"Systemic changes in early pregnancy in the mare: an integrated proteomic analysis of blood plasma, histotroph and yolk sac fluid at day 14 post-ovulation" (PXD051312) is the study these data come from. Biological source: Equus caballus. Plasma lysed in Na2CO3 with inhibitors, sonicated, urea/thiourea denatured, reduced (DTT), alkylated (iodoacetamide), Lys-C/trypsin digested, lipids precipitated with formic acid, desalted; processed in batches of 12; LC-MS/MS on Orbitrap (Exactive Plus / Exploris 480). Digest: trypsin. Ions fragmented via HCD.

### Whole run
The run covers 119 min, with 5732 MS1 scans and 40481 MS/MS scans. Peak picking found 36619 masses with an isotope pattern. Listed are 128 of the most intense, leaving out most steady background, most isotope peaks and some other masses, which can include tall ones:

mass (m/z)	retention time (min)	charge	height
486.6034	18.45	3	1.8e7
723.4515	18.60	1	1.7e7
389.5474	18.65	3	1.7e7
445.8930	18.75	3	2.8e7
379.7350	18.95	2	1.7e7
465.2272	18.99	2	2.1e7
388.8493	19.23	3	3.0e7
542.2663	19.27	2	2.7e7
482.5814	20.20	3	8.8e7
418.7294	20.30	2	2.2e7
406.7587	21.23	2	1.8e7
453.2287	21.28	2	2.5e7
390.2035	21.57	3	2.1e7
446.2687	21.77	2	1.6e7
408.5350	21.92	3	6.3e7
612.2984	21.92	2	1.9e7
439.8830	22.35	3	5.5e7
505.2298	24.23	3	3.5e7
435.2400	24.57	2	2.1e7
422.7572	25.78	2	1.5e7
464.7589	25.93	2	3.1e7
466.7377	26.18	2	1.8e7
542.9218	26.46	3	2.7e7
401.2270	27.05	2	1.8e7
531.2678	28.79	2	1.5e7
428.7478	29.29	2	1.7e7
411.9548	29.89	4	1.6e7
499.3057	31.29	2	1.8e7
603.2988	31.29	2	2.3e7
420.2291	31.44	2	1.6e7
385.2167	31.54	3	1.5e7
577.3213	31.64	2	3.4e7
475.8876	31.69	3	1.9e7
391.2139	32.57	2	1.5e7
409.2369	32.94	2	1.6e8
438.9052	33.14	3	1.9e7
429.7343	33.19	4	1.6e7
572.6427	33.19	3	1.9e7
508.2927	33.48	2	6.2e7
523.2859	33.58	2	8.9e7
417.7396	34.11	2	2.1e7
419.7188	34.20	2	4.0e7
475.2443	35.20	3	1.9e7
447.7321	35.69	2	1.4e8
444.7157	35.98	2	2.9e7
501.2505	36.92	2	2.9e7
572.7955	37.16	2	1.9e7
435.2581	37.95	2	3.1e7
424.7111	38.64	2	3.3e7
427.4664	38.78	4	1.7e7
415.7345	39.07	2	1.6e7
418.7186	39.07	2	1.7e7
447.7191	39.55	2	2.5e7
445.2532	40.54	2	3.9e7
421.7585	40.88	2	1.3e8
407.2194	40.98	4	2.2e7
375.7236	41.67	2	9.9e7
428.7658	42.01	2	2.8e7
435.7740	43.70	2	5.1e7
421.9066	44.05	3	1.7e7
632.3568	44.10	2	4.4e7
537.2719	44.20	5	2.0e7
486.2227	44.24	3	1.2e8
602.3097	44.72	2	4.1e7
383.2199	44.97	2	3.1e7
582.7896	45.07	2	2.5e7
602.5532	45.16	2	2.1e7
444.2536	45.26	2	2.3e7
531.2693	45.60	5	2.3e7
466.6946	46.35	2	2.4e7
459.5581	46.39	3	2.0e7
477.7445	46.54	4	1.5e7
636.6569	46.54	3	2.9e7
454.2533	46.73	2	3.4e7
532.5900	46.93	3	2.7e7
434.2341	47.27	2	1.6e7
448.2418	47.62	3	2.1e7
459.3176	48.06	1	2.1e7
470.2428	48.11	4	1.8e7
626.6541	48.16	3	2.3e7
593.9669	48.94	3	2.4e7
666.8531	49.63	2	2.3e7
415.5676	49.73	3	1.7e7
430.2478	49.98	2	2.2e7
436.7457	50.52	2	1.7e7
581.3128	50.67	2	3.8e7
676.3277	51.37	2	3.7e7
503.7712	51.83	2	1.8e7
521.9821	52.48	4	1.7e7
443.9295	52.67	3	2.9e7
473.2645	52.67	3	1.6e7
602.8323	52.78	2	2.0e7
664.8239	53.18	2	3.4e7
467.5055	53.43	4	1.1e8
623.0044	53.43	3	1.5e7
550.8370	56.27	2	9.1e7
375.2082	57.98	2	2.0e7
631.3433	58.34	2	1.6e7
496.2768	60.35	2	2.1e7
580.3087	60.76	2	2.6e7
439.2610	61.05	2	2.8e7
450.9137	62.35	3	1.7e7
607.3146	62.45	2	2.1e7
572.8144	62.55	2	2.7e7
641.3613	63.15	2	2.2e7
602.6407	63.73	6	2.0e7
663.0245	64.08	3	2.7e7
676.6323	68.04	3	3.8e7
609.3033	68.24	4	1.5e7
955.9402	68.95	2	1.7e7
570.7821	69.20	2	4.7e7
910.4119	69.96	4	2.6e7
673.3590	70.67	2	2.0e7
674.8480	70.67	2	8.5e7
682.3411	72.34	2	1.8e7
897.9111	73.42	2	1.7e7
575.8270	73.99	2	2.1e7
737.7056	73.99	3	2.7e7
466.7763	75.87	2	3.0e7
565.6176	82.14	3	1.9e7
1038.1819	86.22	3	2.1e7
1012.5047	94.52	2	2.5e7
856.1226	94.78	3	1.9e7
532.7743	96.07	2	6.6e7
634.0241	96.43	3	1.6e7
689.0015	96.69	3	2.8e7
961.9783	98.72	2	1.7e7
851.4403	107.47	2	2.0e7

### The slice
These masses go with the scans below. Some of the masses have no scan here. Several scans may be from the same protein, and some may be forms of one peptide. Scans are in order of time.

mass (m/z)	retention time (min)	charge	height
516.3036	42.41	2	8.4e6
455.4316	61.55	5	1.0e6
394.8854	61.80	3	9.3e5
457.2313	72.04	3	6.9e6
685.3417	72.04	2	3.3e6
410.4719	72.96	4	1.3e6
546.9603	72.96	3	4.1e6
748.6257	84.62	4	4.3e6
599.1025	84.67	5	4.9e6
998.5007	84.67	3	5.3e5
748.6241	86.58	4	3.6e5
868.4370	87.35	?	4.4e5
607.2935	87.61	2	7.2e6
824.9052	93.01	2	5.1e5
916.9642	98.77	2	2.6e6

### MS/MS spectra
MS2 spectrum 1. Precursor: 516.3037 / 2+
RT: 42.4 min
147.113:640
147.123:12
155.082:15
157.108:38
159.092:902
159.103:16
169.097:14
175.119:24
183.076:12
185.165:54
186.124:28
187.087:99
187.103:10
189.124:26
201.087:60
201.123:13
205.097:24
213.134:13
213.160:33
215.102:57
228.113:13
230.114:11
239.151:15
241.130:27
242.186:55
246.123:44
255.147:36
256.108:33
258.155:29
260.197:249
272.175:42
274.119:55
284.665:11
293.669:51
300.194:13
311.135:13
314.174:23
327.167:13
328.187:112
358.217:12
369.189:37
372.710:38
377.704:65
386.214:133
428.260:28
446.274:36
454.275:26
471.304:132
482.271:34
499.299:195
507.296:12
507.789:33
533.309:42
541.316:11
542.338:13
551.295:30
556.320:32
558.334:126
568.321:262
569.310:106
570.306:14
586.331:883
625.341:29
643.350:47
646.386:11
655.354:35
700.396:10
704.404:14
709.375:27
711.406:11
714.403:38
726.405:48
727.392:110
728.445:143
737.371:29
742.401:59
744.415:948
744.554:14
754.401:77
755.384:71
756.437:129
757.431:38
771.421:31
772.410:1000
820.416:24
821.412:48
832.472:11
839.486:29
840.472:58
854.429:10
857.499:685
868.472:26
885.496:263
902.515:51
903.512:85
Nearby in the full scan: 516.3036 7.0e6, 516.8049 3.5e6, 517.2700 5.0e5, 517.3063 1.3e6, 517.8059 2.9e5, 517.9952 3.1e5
Potential peptides:
- RTQLSWLK - 0.99
Labelled peaks:
147.113	y1
260.197	y2
446.274	y3
533.309	y4
646.386	y5
258.155	b2
386.214	b3
499.299	b4
586.331	b5
293.669	b5^2
772.410	b6
885.496	b7
242.186	y2-H2O
756.437	y6-H2O
757.431	y6-NH3
241.130	b2-NH3
369.189	b3-NH3
482.271	b4-NH3
568.321	b5-H2O
284.665	b5-H2O^2
754.401	b6-H2O
755.384	b6-NH3
377.704	b6-H2O^2
868.472	b7-NH3
358.217	a3
471.304	a4
558.334	a5
744.415	a6
857.499	a7
507.296	p-H2O^2
507.789	p-NH3^2
201.123	int. LS
230.114	int. TQ
246.123	int. SW-CO
256.108	int. SW-H2O
274.119	int. SW
159.092	imm. W

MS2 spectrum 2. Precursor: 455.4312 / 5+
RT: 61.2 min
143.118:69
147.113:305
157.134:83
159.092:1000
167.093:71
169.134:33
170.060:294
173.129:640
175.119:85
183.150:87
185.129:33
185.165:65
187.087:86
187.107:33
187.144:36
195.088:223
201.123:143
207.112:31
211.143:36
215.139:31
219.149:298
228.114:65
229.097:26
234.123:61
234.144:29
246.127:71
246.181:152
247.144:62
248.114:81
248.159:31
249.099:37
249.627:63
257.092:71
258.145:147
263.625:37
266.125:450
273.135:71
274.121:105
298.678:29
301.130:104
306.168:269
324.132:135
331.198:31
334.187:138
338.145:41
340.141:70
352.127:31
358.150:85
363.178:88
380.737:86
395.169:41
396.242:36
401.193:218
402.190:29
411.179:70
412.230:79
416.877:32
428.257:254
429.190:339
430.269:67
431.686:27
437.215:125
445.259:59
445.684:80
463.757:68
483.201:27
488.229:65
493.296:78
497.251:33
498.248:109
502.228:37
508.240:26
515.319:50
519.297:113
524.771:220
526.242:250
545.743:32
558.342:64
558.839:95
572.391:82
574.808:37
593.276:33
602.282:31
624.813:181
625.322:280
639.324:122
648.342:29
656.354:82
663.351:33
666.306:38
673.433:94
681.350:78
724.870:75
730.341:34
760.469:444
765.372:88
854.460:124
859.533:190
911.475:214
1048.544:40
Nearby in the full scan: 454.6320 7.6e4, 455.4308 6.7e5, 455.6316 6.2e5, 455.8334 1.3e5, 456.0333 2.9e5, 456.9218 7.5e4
Potential peptides:
- AGHYPIWSIAEHGPTHC[+57.0215]LVK - 0.99
Labelled peaks:
147.113	y1
246.181	y2
519.297	y4
656.354	y5
854.460	y7
911.475	y8
1048.544	y9
524.771	y9^2
624.813	y11^2
416.877	y11^3
681.350	y12^2
724.870	y13^2
266.125	b3
429.190	b4
526.242	b5
263.625	b5^2
639.324	b6
248.114	b3-H2O
411.179	b4-H2O
401.193	a4
498.248	a5
324.132	int. EHG
338.145	int. AEH
358.150	int. GHY
395.169	int. AEHG
159.092	imm. W

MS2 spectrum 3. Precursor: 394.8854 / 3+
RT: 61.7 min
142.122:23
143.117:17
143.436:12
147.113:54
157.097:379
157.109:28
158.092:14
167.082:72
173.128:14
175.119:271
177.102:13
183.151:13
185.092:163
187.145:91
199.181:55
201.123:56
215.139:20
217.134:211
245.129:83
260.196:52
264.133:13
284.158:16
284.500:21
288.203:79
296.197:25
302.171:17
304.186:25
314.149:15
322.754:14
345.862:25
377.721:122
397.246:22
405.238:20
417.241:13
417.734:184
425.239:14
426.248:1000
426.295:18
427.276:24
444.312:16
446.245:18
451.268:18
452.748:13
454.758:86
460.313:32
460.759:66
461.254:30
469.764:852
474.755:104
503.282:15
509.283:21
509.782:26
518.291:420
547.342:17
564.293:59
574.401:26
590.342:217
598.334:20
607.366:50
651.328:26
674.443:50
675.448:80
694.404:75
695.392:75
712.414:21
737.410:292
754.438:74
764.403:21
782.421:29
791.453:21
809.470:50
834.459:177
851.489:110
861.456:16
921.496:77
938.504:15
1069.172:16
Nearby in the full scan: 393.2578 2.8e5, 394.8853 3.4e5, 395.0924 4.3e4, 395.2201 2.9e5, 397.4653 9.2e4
Potential peptides:
- FPSPFYRLR - 0.99
Labelled peaks:
175.119	y1
288.203	y2
607.366	y4
304.186	y4^2
754.438	y5
377.721	y5^2
851.489	y6
426.248	y6^2
284.500	y6^3
469.764	y7^2
518.291	y8^2
345.862	y8^3
245.129	b2
157.109	y1-H2O
158.092	y1-NH3
426.295	y3-H2O
427.276	y3-NH3
590.342	y4-NH3
737.410	y5-NH3
834.459	y6-NH3
417.734	y6-NH3^2
921.496	y7-NH3
460.759	y7-H2O^2
461.254	y7-NH3^2
509.283	y8-H2O^2
509.782	y8-NH3^2
314.149	b3-H2O
217.134	a2
157.097	int. PS-CO
167.082	int. PS-H2O
185.092	int. PS
564.293	int. PFYR

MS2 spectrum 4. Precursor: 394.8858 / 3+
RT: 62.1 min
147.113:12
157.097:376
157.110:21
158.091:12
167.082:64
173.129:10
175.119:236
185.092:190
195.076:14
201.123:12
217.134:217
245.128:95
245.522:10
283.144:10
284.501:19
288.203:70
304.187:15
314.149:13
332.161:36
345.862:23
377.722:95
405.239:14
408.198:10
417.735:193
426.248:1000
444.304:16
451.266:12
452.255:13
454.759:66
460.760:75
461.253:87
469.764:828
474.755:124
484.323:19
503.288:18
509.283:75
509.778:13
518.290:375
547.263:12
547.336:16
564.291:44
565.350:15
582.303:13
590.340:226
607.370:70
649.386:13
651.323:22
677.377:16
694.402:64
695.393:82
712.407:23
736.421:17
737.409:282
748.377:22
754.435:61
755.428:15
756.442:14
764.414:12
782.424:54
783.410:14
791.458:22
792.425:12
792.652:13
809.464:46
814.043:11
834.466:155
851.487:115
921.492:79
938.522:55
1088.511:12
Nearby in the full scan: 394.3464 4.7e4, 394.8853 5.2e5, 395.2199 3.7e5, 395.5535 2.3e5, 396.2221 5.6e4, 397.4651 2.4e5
The same precursor as scan 3 and at about the same time. Shared peaks include that scan's y5, y5^2, y6, y6^2, y6^3, y7^2, y8^2 and y8^3.
Potential peptides:
- FPSPFYRLR - 0.99
Labelled peaks:
175.119	y1
288.203	y2
444.304	y3
607.370	y4
304.187	y4^2
754.435	y5
377.722	y5^2
851.487	y6
426.248	y6^2
284.501	y6^3
938.522	y7
469.764	y7^2
518.290	y8^2
345.862	y8^3
245.128	b2
332.161	b3
157.110	y1-H2O
158.091	y1-NH3
590.340	y4-NH3
737.409	y5-NH3
834.466	y6-NH3
417.735	y6-NH3^2
921.492	y7-NH3
460.760	y7-H2O^2
461.253	y7-NH3^2
509.283	y8-H2O^2
509.778	y8-NH3^2
314.149	b3-H2O
217.134	a2
157.097	int. PS-CO
167.082	int. PS-H2O
185.092	int. PS
564.291	int. PFYR
677.377	int. PFYRL
748.377	int. PSPFYR

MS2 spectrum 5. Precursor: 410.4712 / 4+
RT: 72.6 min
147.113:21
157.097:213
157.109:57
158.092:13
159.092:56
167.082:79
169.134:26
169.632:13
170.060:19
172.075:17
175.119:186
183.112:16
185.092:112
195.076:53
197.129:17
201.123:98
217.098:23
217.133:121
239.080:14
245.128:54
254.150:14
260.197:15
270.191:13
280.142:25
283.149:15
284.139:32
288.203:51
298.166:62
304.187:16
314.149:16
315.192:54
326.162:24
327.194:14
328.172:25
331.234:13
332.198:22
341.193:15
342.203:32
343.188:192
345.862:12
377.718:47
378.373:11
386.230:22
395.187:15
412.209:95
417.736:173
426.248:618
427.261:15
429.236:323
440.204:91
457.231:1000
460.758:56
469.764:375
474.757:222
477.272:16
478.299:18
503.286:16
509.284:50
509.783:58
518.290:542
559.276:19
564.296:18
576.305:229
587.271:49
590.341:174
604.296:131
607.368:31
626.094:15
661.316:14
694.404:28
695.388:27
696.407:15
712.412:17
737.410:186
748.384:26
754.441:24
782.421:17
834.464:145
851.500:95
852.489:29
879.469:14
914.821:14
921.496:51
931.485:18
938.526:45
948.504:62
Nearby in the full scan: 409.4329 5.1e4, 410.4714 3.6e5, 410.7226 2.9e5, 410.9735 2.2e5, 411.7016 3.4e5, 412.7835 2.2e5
Relative to scan 4, the neutral mass is about 456.22 Da heavier. Shared peaks include that scan's y4^2, y5, y5^2, y6^2, y7, y7^2, y8^2 and y8^3.
Potential peptides:
- RWNFPSPFYRLR - 0.99
Labelled peaks:
175.119	y1
288.203	y2
607.368	y4
304.187	y4^2
754.441	y5
377.718	y5^2
426.248	y6^2
938.526	y7
469.764	y7^2
518.290	y8^2
345.862	y8^3
343.188	b2
457.231	b3
604.296	b4
157.109	y1-H2O
158.092	y1-NH3
270.191	y2-H2O
590.341	y4-NH3
737.410	y5-NH3
834.464	y6-NH3
417.736	y6-NH3^2
921.496	y7-NH3
460.758	y7-H2O^2
509.284	y8-H2O^2
326.162	b2-NH3
440.204	b3-NH3
587.271	b4-NH3
315.192	a2
429.236	a3
576.305	a4
157.097	int. PS-CO
167.082	int. PS-H2O
185.092	int. PS
217.133	int. FP-CO
245.128	int. FP
564.296	int. PFYR
159.092	imm. W
509.783	y8-H2O^2 M+1

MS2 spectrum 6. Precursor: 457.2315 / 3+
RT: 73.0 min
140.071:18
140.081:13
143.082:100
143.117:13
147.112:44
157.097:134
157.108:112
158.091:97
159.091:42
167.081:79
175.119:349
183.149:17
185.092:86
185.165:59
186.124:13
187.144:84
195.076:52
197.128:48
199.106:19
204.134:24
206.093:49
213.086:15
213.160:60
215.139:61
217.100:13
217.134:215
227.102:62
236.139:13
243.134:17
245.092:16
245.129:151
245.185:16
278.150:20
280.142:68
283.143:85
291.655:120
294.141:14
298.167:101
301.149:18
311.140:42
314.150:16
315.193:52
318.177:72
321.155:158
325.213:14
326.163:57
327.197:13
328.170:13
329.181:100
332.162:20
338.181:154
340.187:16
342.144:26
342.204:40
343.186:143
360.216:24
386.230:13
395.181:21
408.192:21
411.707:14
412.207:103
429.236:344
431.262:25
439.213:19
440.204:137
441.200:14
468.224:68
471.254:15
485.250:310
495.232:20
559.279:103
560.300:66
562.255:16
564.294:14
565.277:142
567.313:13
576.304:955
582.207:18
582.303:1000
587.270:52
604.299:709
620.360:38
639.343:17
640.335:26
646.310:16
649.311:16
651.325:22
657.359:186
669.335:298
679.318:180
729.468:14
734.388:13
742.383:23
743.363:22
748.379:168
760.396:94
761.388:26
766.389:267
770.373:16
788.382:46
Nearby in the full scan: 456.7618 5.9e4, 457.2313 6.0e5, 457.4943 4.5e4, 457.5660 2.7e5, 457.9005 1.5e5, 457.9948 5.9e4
Against scan 5, this peptide measures about 269.18 Da lighter. Shared peaks include that scan's b2, b4 and y1. Moved by the same mass, divided by the ion's charge: scan 5's y4 to 338.181 (y2 here), y5 to 485.250 (y3 here), y6^2 to 291.655 (y4^2 here), y7 to 669.335 (y5 here).
Potential peptides:
- RWNFPSPFYR - 0.99
Labelled peaks:
175.119	y1
338.181	y2
485.250	y3
582.303	y4
291.655	y4^2
669.335	y5
766.389	y6
343.186	b2
604.299	b4
788.382	b6
157.108	y1-H2O
158.091	y1-NH3
321.155	y2-NH3
468.224	y3-NH3
564.294	y4-H2O
565.277	y4-NH3
283.143	y4-NH3^2
651.325	y5-H2O
748.379	y6-H2O
326.163	b2-NH3
440.204	b3-NH3
587.270	b4-NH3
294.141	b4-NH3^2
770.373	b6-H2O
315.193	a2
429.236	a3
576.304	a4
157.097	int. PS-CO
167.081	int. PS-H2O
185.092	int. PS
217.134	int. FP-CO
245.129	int. FP
311.140	int. FY
314.150	int. FPS-H2O
332.162	int. FPS
408.192	int. PFY
159.091	imm. W

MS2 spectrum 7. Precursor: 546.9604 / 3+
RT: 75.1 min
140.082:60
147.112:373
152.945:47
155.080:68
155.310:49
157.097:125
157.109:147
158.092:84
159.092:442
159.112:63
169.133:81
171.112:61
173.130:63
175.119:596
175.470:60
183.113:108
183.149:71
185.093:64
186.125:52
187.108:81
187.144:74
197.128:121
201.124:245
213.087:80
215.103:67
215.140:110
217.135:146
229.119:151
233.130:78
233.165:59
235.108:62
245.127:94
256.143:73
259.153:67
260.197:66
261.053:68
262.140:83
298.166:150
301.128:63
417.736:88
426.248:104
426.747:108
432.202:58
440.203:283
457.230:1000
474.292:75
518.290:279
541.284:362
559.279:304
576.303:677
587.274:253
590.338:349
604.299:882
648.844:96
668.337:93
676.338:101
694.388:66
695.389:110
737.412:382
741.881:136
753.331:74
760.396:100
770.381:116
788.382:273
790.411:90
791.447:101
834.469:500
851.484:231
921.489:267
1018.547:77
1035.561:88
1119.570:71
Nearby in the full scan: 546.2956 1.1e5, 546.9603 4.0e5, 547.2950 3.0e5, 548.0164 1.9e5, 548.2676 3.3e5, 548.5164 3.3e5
The same neutral mass as scan 5, in a different charge state, but 3 min later. The peaks in common include scan 5's b3, b4, y1, y6^2 and y8^2.
Potential peptides:
- RWNFPSPFYRLR - 0.99
Labelled peaks:
175.119	y1
851.484	y6
426.248	y6^2
518.290	y8^2
648.844	y10^2
741.881	y11^2
457.230	b3
229.119	b3^2
604.299	b4
788.382	b6
676.338	b10^2
157.109	y1-H2O
158.092	y1-NH3
590.338	y4-NH3
737.412	y5-NH3
834.469	y6-NH3
417.736	y6-NH3^2
921.489	y7-NH3
1018.547	y8-NH3
440.203	b3-NH3
587.274	b4-NH3
576.303	a4
541.284	p-NH3^3
157.097	int. PS-CO
185.093	int. PS
217.135	int. FP-CO
245.127	int. FP
301.128	int. WN
159.092	imm. W
426.747	y6^2 M+1

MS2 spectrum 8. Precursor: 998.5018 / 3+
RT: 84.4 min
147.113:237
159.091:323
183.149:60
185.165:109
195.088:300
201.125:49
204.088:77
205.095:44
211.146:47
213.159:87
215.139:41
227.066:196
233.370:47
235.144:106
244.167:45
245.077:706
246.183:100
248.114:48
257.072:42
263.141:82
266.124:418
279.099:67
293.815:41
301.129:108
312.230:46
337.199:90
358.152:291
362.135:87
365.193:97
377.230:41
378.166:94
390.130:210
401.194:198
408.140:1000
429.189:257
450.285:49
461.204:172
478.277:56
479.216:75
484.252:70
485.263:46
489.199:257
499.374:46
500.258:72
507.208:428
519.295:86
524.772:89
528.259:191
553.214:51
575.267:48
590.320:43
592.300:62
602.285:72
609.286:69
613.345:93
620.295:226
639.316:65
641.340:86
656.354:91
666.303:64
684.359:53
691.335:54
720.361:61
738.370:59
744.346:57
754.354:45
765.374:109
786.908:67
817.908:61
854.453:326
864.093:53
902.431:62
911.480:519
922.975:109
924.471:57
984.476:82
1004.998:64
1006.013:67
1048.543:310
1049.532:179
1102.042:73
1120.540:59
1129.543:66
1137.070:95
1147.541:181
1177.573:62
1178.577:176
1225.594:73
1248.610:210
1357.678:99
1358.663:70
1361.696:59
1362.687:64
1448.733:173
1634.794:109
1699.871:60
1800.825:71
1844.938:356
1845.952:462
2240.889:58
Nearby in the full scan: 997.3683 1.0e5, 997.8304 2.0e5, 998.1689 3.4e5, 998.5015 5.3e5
Potential peptides:
- EDYVLVAGHYPIWSIAEHGPTHC[+57.0215]LVK isolated at M+2 - 0.99
Labelled peaks:
147.113	y1
246.183	y2
519.295	y4
656.354	y5
854.453	y7
911.480	y8
1048.543	y9
524.772	y9^2
1177.573	y10
1248.610	y11
1361.696	y12
1448.733	y13
1634.794	y14
817.908	y14^2
1844.938	y16
922.975	y16^2
1137.070	y20^2
245.077	b2
408.140	b3
507.208	b4
620.295	b5
984.476	b9
1147.541	b10
1357.678	b12
227.066	b2-H2O
390.130	b3-H2O
489.199	b4-H2O
602.285	b5-H2O
479.216	a4
592.300	a5
183.149	int. PI-CO
185.165	int. VL-CO
195.088	int. GH
201.125	int. SI
211.146	int. PI
213.159	int. VL
235.144	int. YV-CO
263.141	int. YV
266.124	int. AGH
279.099	int. DY
301.129	int. HY
312.230	int. VLV
358.152	int. GHY
365.193	int. VAGH
378.166	int. DYV
429.189	int. AGHY
484.252	int. PIWS
159.091	imm. W
1178.577	y10 M+1
1845.952	y16 M+1

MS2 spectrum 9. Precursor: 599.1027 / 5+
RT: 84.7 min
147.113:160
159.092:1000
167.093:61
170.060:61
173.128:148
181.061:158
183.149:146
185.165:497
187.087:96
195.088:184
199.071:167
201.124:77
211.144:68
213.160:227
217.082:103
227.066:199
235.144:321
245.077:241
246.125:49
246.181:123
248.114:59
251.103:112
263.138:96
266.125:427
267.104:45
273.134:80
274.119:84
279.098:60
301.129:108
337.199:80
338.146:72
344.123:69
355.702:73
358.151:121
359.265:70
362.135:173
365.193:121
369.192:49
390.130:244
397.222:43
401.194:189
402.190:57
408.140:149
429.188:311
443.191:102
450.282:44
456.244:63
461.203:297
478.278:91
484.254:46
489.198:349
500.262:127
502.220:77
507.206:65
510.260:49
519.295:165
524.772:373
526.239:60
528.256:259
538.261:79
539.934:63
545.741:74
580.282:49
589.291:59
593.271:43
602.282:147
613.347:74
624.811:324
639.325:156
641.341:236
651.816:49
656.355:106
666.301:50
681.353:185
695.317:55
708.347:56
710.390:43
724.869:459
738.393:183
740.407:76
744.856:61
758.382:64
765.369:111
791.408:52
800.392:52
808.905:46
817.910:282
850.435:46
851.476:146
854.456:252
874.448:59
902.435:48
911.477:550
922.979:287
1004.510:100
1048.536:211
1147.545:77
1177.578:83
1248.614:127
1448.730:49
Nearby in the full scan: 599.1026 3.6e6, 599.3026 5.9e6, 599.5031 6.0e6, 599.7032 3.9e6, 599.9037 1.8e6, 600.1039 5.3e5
Compared with scan 2, the neutral mass is about 718.36 Da heavier. The peaks in common include that scan's y5, y7, y8, y9, y9^2, y11^2, y12^2 and y13^2. Moved by the same mass: scan 2's b4 to 1147.545 (b10 here).
Potential peptides:
- EDYVLVAGHYPIWSIAEHGPTHC[+57.0215]LVK - 0.99
Labelled peaks:
147.113	y1
246.181	y2
359.265	y3
519.295	y4
656.355	y5
854.456	y7
911.477	y8
456.244	y8^2
1048.536	y9
524.772	y9^2
1177.578	y10
589.291	y10^2
1248.614	y11
624.811	y11^2
681.353	y12^2
1448.730	y13
724.869	y13^2
817.910	y14^2
874.448	y15^2
922.979	y16^2
1004.510	y17^2
758.382	y20^3
791.408	y21^3
245.077	b2
408.140	b3
507.206	b4
1147.545	b10
639.325	y5-NH3
580.282	y10-H2O^2
808.905	y14-H2O^2
227.066	b2-H2O
390.130	b3-H2O
489.198	b4-H2O
602.282	b5-H2O
217.082	a2
167.093	int. GH-CO
173.128	int. SI-CO
183.149	int. PI-CO
185.165	int. VL-CO
195.088	int. GH
201.124	int. SI
211.144	int. PI
213.160	int. VL
235.144	int. YV-CO
246.125	int. WS-CO
251.103	int. DY-CO
263.138	int. YV
266.125	int. AGH
273.134	int. HY-CO
274.119	int. WS
279.098	int. DY
301.129	int. HY
338.146	int. AEH
358.151	int. GHY
365.193	int. VAGH
397.222	int. PIW
429.188	int. AGHY
484.254	int. PIWS
708.347	int. PTHC[+57.0215]LV
159.092	imm. W

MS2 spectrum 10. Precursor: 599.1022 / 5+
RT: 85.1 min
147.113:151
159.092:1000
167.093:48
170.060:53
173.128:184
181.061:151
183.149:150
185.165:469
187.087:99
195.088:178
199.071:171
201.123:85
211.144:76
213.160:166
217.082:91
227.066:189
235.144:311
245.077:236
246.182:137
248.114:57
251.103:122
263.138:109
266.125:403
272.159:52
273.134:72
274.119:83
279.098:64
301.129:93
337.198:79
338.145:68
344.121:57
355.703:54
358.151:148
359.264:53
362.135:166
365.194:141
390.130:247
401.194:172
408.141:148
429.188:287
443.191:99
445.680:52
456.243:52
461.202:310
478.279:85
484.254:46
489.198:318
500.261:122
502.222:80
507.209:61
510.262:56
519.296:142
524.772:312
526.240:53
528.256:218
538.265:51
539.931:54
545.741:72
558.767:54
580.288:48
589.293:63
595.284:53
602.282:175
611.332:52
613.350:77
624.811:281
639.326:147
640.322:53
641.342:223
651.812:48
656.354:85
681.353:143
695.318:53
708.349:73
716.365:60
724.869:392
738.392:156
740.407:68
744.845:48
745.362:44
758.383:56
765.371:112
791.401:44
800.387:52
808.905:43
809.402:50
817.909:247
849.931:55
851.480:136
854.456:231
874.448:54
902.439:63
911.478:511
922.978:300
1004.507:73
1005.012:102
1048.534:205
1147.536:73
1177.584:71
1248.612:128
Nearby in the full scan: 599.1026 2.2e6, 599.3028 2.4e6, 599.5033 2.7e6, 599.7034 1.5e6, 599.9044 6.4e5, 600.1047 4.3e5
Same precursor as scan 9 and at about the same time. The peaks in common include that scan's y12^2, y13^2, y14^2, y15^2, y16^2, y17^2, y20^3 and y21^3.
Potential peptides:
- EDYVLVAGHYPIWSIAEHGPTHC[+57.0215]LVK - 0.99
Labelled peaks:
147.113	y1
246.182	y2
359.264	y3
519.296	y4
656.354	y5
854.456	y7
911.478	y8
456.243	y8^2
1048.534	y9
524.772	y9^2
1177.584	y10
589.293	y10^2
1248.612	y11
624.811	y11^2
681.353	y12^2
724.869	y13^2
817.909	y14^2
874.448	y15^2
922.978	y16^2
1004.507	y17^2
758.383	y20^3
791.401	y21^3
245.077	b2
408.141	b3
507.209	b4
1147.536	b10
639.326	y5-NH3
580.288	y10-H2O^2
808.905	y14-H2O^2
809.402	y14-NH3^2
227.066	b2-H2O
390.130	b3-H2O
489.198	b4-H2O
602.282	b5-H2O
217.082	a2
167.093	int. GH-CO
173.128	int. SI-CO
183.149	int. PI-CO
185.165	int. VL-CO
195.088	int. GH
201.123	int. SI
211.144	int. PI
213.160	int. VL
235.144	int. YV-CO
251.103	int. DY-CO
263.138	int. YV
266.125	int. AGH
272.159	int. SIA
273.134	int. HY-CO
274.119	int. WS
279.098	int. DY
301.129	int. HY
338.145	int. AEH
358.151	int. GHY
365.194	int. VAGH
429.188	int. AGHY
484.254	int. PIWS
708.349	int. PTHC[+57.0215]LV
159.092	imm. W
1005.012	y17^2 M+1

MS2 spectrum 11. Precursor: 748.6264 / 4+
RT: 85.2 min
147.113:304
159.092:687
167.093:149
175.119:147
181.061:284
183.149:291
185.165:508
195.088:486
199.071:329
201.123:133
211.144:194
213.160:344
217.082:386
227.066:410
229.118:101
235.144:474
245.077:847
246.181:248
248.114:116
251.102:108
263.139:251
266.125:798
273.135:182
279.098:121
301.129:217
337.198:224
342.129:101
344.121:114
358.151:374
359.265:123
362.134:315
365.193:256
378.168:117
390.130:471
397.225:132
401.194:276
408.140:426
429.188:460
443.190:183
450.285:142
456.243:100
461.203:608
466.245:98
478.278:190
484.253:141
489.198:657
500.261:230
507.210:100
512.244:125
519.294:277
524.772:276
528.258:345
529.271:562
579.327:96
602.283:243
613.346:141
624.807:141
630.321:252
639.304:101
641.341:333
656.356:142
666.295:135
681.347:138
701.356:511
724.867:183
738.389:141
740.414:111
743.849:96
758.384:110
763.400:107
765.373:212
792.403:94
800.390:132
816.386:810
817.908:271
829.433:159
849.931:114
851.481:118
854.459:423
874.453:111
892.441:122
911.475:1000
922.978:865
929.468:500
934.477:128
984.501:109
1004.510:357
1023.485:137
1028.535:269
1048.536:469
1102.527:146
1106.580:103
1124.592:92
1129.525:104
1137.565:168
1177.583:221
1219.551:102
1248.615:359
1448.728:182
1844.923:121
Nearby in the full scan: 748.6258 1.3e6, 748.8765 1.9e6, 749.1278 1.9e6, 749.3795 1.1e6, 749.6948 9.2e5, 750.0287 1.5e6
Same neutral mass as scan 9, at another charge and at about the same time. The peaks in common include that scan's y12^2, y13, y13^2, y14^2, y15^2, y16^2, y17^2 and y20^3.
Potential peptides:
- EDYVLVAGHYPIWSIAEHGPTHC[+57.0215]LVK - 0.99
Labelled peaks:
147.113	y1
246.181	y2
359.265	y3
519.294	y4
656.356	y5
854.459	y7
911.475	y8
456.243	y8^2
1048.536	y9
524.772	y9^2
1177.583	y10
1248.615	y11
624.807	y11^2
681.347	y12^2
1448.728	y13
724.867	y13^2
817.908	y14^2
874.453	y15^2
922.978	y16^2
1004.510	y17^2
758.384	y20^3
245.077	b2
408.140	b3
507.210	b4
227.066	b2-H2O
390.130	b3-H2O
489.198	b4-H2O
602.283	b5-H2O
701.356	b6-H2O
1129.525	b10-H2O
217.082	a2
167.093	int. GH-CO
183.149	int. PI-CO
185.165	int. VL-CO
195.088	int. GH
201.123	int. SI
211.144	int. PI
213.160	int. VL
235.144	int. YV-CO
251.102	int. DY-CO
263.139	int. YV
266.125	int. AGH
273.135	int. HY-CO
279.098	int. DY
301.129	int. HY
358.151	int. GHY
365.193	int. VAGH
378.168	int. DYV
397.225	int. PIW
429.188	int. AGHY
484.253	int. PIWS
159.092	imm. W

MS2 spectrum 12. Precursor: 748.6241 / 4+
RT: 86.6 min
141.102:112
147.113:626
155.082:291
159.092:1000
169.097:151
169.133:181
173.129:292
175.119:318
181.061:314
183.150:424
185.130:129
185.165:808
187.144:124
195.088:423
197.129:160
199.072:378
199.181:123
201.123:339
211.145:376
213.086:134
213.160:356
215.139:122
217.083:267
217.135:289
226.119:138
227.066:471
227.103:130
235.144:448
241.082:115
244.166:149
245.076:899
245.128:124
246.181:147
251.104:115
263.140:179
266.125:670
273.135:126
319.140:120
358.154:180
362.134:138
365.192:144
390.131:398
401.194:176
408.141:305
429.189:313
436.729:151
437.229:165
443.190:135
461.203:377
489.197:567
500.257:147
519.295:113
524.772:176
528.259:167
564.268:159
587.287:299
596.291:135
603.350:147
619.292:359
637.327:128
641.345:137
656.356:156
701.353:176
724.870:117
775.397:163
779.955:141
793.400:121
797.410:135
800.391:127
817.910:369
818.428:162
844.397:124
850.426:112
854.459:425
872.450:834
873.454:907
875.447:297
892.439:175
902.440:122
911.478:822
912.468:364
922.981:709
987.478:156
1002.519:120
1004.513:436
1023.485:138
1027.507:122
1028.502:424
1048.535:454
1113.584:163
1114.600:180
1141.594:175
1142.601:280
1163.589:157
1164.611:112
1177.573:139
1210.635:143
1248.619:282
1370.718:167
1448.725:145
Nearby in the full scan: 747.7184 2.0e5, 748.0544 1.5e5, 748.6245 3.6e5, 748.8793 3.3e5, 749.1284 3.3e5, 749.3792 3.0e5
Same neutral mass as scan 10, in a different charge state. Recurring here: scan 10's y9, y9^2, y10, y11, y13^2, y14^2, y16^2 and y17^2.
Potential peptides:
- EDYVLVAGHYPIWSIAEHGPTHC[+57.0215]LVK - 0.99
Labelled peaks:
147.113	y1
246.181	y2
519.295	y4
656.356	y5
854.459	y7
911.478	y8
1048.535	y9
524.772	y9^2
1177.573	y10
1248.619	y11
1448.725	y13
724.870	y13^2
817.910	y14^2
922.981	y16^2
1004.513	y17^2
245.076	b2
408.141	b3
872.450	b15^2
227.066	b2-H2O
390.131	b3-H2O
489.197	b4-H2O
701.353	b6-H2O
217.083	a2
266.125	int. AGH
358.154	int. GHY
365.192	int. VAGH
429.189	int. AGHY
159.092	imm. W

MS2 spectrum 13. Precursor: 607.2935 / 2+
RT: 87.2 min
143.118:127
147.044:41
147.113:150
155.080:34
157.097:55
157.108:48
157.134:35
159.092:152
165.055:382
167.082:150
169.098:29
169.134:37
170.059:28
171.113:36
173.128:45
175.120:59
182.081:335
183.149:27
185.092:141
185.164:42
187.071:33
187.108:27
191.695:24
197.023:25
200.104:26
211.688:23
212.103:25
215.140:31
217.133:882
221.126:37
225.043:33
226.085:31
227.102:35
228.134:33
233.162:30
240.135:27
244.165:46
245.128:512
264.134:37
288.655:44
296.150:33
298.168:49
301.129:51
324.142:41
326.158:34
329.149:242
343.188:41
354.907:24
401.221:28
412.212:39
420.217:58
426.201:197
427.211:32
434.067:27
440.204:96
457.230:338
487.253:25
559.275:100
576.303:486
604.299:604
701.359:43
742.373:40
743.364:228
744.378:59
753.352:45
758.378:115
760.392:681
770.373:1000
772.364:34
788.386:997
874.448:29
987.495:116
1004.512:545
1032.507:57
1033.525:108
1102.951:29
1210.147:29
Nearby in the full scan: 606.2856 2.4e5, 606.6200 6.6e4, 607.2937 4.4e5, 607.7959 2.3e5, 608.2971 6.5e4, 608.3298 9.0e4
Compared with scan 6, the neutral mass is about 156.10 Da lighter. The peaks in common include scan 6's b2, b4 and b6. Moved by the same mass: scan 6's y2 to 182.081 (y1 here), y3 to 329.149 (y2 here), y4 to 426.201 (y3 here).
Potential peptides:
- RWNFPSPFY - 0.99
Labelled peaks:
182.081	y1
329.149	y2
426.201	y3
343.188	b2
457.230	b3
604.299	b4
701.359	b5
788.386	b6
1032.507	b8
326.158	b2-NH3
440.204	b3-NH3
770.373	b6-H2O
576.303	a4
760.392	a6
1004.512	a8
159.092	imm. W

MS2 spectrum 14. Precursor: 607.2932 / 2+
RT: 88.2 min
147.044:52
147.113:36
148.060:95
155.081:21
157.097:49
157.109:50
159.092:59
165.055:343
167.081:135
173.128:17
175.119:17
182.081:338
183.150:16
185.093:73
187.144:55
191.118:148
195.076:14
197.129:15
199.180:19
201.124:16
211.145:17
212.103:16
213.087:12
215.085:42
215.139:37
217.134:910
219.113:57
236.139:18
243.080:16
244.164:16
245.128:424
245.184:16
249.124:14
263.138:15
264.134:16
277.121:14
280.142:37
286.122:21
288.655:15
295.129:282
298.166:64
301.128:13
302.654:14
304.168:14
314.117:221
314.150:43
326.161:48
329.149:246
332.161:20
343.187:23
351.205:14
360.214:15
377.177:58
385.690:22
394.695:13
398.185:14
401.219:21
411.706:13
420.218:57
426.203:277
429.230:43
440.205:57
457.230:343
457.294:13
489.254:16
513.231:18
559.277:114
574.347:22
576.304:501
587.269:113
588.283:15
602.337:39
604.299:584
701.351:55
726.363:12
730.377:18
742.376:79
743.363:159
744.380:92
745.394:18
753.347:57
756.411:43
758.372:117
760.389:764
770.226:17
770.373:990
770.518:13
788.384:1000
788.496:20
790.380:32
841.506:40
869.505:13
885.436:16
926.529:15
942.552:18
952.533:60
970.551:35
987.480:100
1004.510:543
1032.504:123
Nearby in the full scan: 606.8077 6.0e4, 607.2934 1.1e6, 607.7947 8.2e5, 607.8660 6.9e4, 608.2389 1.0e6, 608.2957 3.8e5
Same precursor as scan 13. Recurring here: that scan's b3, b4, b5, b6, b8, y1, y2 and y3.
Potential peptides:
- RWNFPSPFY - 0.99
Labelled peaks:
182.081	y1
329.149	y2
426.203	y3
513.231	y4
343.187	b2
457.230	b3
604.299	b4
302.654	b4^2
701.351	b5
788.384	b6
394.695	b6^2
885.436	b7
1032.504	b8
326.161	b2-NH3
440.205	b3-NH3
587.269	b4-NH3
770.373	b6-H2O
385.690	b6-H2O^2
429.230	a3
576.304	a4
760.389	a6
1004.510	a8
314.150	int. FPS-H2O
332.161	int. FPS
159.092	imm. W

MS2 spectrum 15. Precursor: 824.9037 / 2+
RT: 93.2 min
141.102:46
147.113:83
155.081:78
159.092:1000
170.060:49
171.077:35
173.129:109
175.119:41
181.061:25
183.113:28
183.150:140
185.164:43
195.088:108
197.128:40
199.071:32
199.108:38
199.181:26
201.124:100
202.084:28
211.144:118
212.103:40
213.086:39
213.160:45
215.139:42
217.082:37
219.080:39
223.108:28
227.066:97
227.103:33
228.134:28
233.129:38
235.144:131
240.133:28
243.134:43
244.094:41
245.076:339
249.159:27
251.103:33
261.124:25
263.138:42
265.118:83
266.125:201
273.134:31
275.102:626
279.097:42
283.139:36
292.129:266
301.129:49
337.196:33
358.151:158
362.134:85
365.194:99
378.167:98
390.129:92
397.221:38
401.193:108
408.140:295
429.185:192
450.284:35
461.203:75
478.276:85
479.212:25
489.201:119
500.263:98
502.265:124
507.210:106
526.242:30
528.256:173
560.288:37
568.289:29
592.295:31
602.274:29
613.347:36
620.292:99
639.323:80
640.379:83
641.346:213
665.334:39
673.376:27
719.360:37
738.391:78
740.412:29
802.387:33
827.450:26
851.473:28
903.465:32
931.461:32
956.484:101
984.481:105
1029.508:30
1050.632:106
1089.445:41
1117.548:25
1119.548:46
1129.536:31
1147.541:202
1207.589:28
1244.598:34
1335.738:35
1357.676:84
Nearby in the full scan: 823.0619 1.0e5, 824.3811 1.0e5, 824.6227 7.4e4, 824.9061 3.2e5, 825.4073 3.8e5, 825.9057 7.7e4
Against scan 10, this peptide measures about 1342.68 Da lighter. Recurring here: that scan's b2, b3, b4 and b10.
Potential peptides:
- EDYVLVAGHYPIWS - 0.99
Labelled peaks:
292.129	y2
502.265	y4
665.334	y5
802.387	y6
1029.508	y9
245.076	b2
408.140	b3
507.210	b4
620.292	b5
719.360	b6
984.481	b9
1147.541	b10
1244.598	b11
1357.676	b12
227.066	b2-H2O
390.129	b3-H2O
489.201	b4-H2O
1129.536	b10-H2O
217.082	a2
479.212	a4
592.295	a5
956.484	a9
1119.548	a10
228.134	int. VAG
266.125	int. AGH
358.151	int. GHY
365.194	int. VAGH
378.167	int. DYV
397.221	int. PIW
429.185	int. AGHY
560.288	int. YPIW
159.092	imm. W

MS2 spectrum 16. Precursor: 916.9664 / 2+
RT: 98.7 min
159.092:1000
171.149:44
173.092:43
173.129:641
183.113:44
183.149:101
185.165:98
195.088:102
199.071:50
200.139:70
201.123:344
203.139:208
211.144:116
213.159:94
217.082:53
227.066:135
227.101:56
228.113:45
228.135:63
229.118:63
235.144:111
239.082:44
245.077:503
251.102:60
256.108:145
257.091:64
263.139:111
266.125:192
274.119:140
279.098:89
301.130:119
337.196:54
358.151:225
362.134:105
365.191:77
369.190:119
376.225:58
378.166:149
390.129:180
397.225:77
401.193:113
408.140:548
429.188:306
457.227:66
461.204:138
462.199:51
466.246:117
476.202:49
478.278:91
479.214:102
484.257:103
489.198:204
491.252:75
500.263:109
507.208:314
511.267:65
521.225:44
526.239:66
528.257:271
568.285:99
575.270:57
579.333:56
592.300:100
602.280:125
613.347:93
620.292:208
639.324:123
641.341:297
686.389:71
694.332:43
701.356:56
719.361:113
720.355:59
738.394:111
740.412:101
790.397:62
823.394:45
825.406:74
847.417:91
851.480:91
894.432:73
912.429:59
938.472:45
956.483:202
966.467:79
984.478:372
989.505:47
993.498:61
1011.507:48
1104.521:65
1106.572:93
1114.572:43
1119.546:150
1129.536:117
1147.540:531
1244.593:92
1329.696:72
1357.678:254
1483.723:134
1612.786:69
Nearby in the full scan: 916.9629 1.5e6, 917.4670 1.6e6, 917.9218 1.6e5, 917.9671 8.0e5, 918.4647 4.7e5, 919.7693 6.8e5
Relative to scan 15, this peptide measures about 184.13 Da heavier. The peaks in common include that scan's b3, b4, b5, b6, b9, b10, b11 and b12. Moved by the same mass: scan 15's y4 to 686.389 (y6 here).
Potential peptides:
- EDYVLVAGHYPIWSIA - 0.99
Labelled peaks:
203.139	y2
686.389	y6
1114.572	y10
245.077	b2
408.140	b3
507.208	b4
620.292	b5
719.361	b6
790.397	b7
847.417	b8
984.478	b9
1147.540	b10
1244.593	b11
1357.678	b12
227.066	b2-H2O
390.129	b3-H2O
489.198	b4-H2O
602.280	b5-H2O
701.356	b6-H2O
966.467	b9-H2O
1129.536	b10-H2O
1612.786	b14-H2O
217.082	a2
479.214	a4
592.300	a5
956.483	a9
1119.546	a10
173.129	int. SI-CO
183.113	int. SI-H2O
183.149	int. PI-CO
185.165	int. VL-CO
195.088	int. GH
201.123	int. SI
211.144	int. PI
213.159	int. VL
228.135	int. VAG
235.144	int. YV-CO
251.102	int. DY-CO
256.108	int. WS-H2O
263.139	int. YV
266.125	int. AGH
274.119	int. WS
279.098	int. DY
301.130	int. HY
358.151	int. GHY
365.191	int. VAGH
376.225	int. YVL
378.166	int. DYV
397.225	int. PIW
429.188	int. AGHY
484.257	int. PIWS
491.252	int. DYVL
511.267	int. HYPI
159.092	imm. W

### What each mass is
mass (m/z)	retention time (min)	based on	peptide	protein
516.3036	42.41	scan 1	RTQLSWLK	ACP5
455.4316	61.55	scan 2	AGHYPIWSIAEHGPTHC[+57.0215]LVK	ACP5
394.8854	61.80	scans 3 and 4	FPSPFYRLR	ACP5
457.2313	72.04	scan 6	RWNFPSPFYR	ACP5
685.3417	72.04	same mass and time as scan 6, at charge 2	RWNFPSPFYR	ACP5
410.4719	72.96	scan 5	RWNFPSPFYRLR	ACP5
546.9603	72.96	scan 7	RWNFPSPFYRLR	ACP5
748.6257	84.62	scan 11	EDYVLVAGHYPIWSIAEHGPTHC[+57.0215]LVK	ACP5
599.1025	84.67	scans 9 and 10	EDYVLVAGHYPIWSIAEHGPTHC[+57.0215]LVK	ACP5
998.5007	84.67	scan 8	EDYVLVAGHYPIWSIAEHGPTHC[+57.0215]LVK isolated at M+2	ACP5
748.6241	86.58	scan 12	EDYVLVAGHYPIWSIAEHGPTHC[+57.0215]LVK	ACP5
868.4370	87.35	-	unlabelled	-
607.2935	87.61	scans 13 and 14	RWNFPSPFY	ACP5
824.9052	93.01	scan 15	EDYVLVAGHYPIWS	ACP5
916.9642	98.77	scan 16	EDYVLVAGHYPIWSIA	ACP5

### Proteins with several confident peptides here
- Scans 1, 2, 3, 4, 5, 6, 7, 8, 9, 10, 11, 12, 13, 14, 15 and 16: 9 peptides of Tartrate-resistant acid phosphatase type 5 (ACP5, F6WFF6). These scans cover residues 129-140, 182-189 and 197-222 of its 335 residues.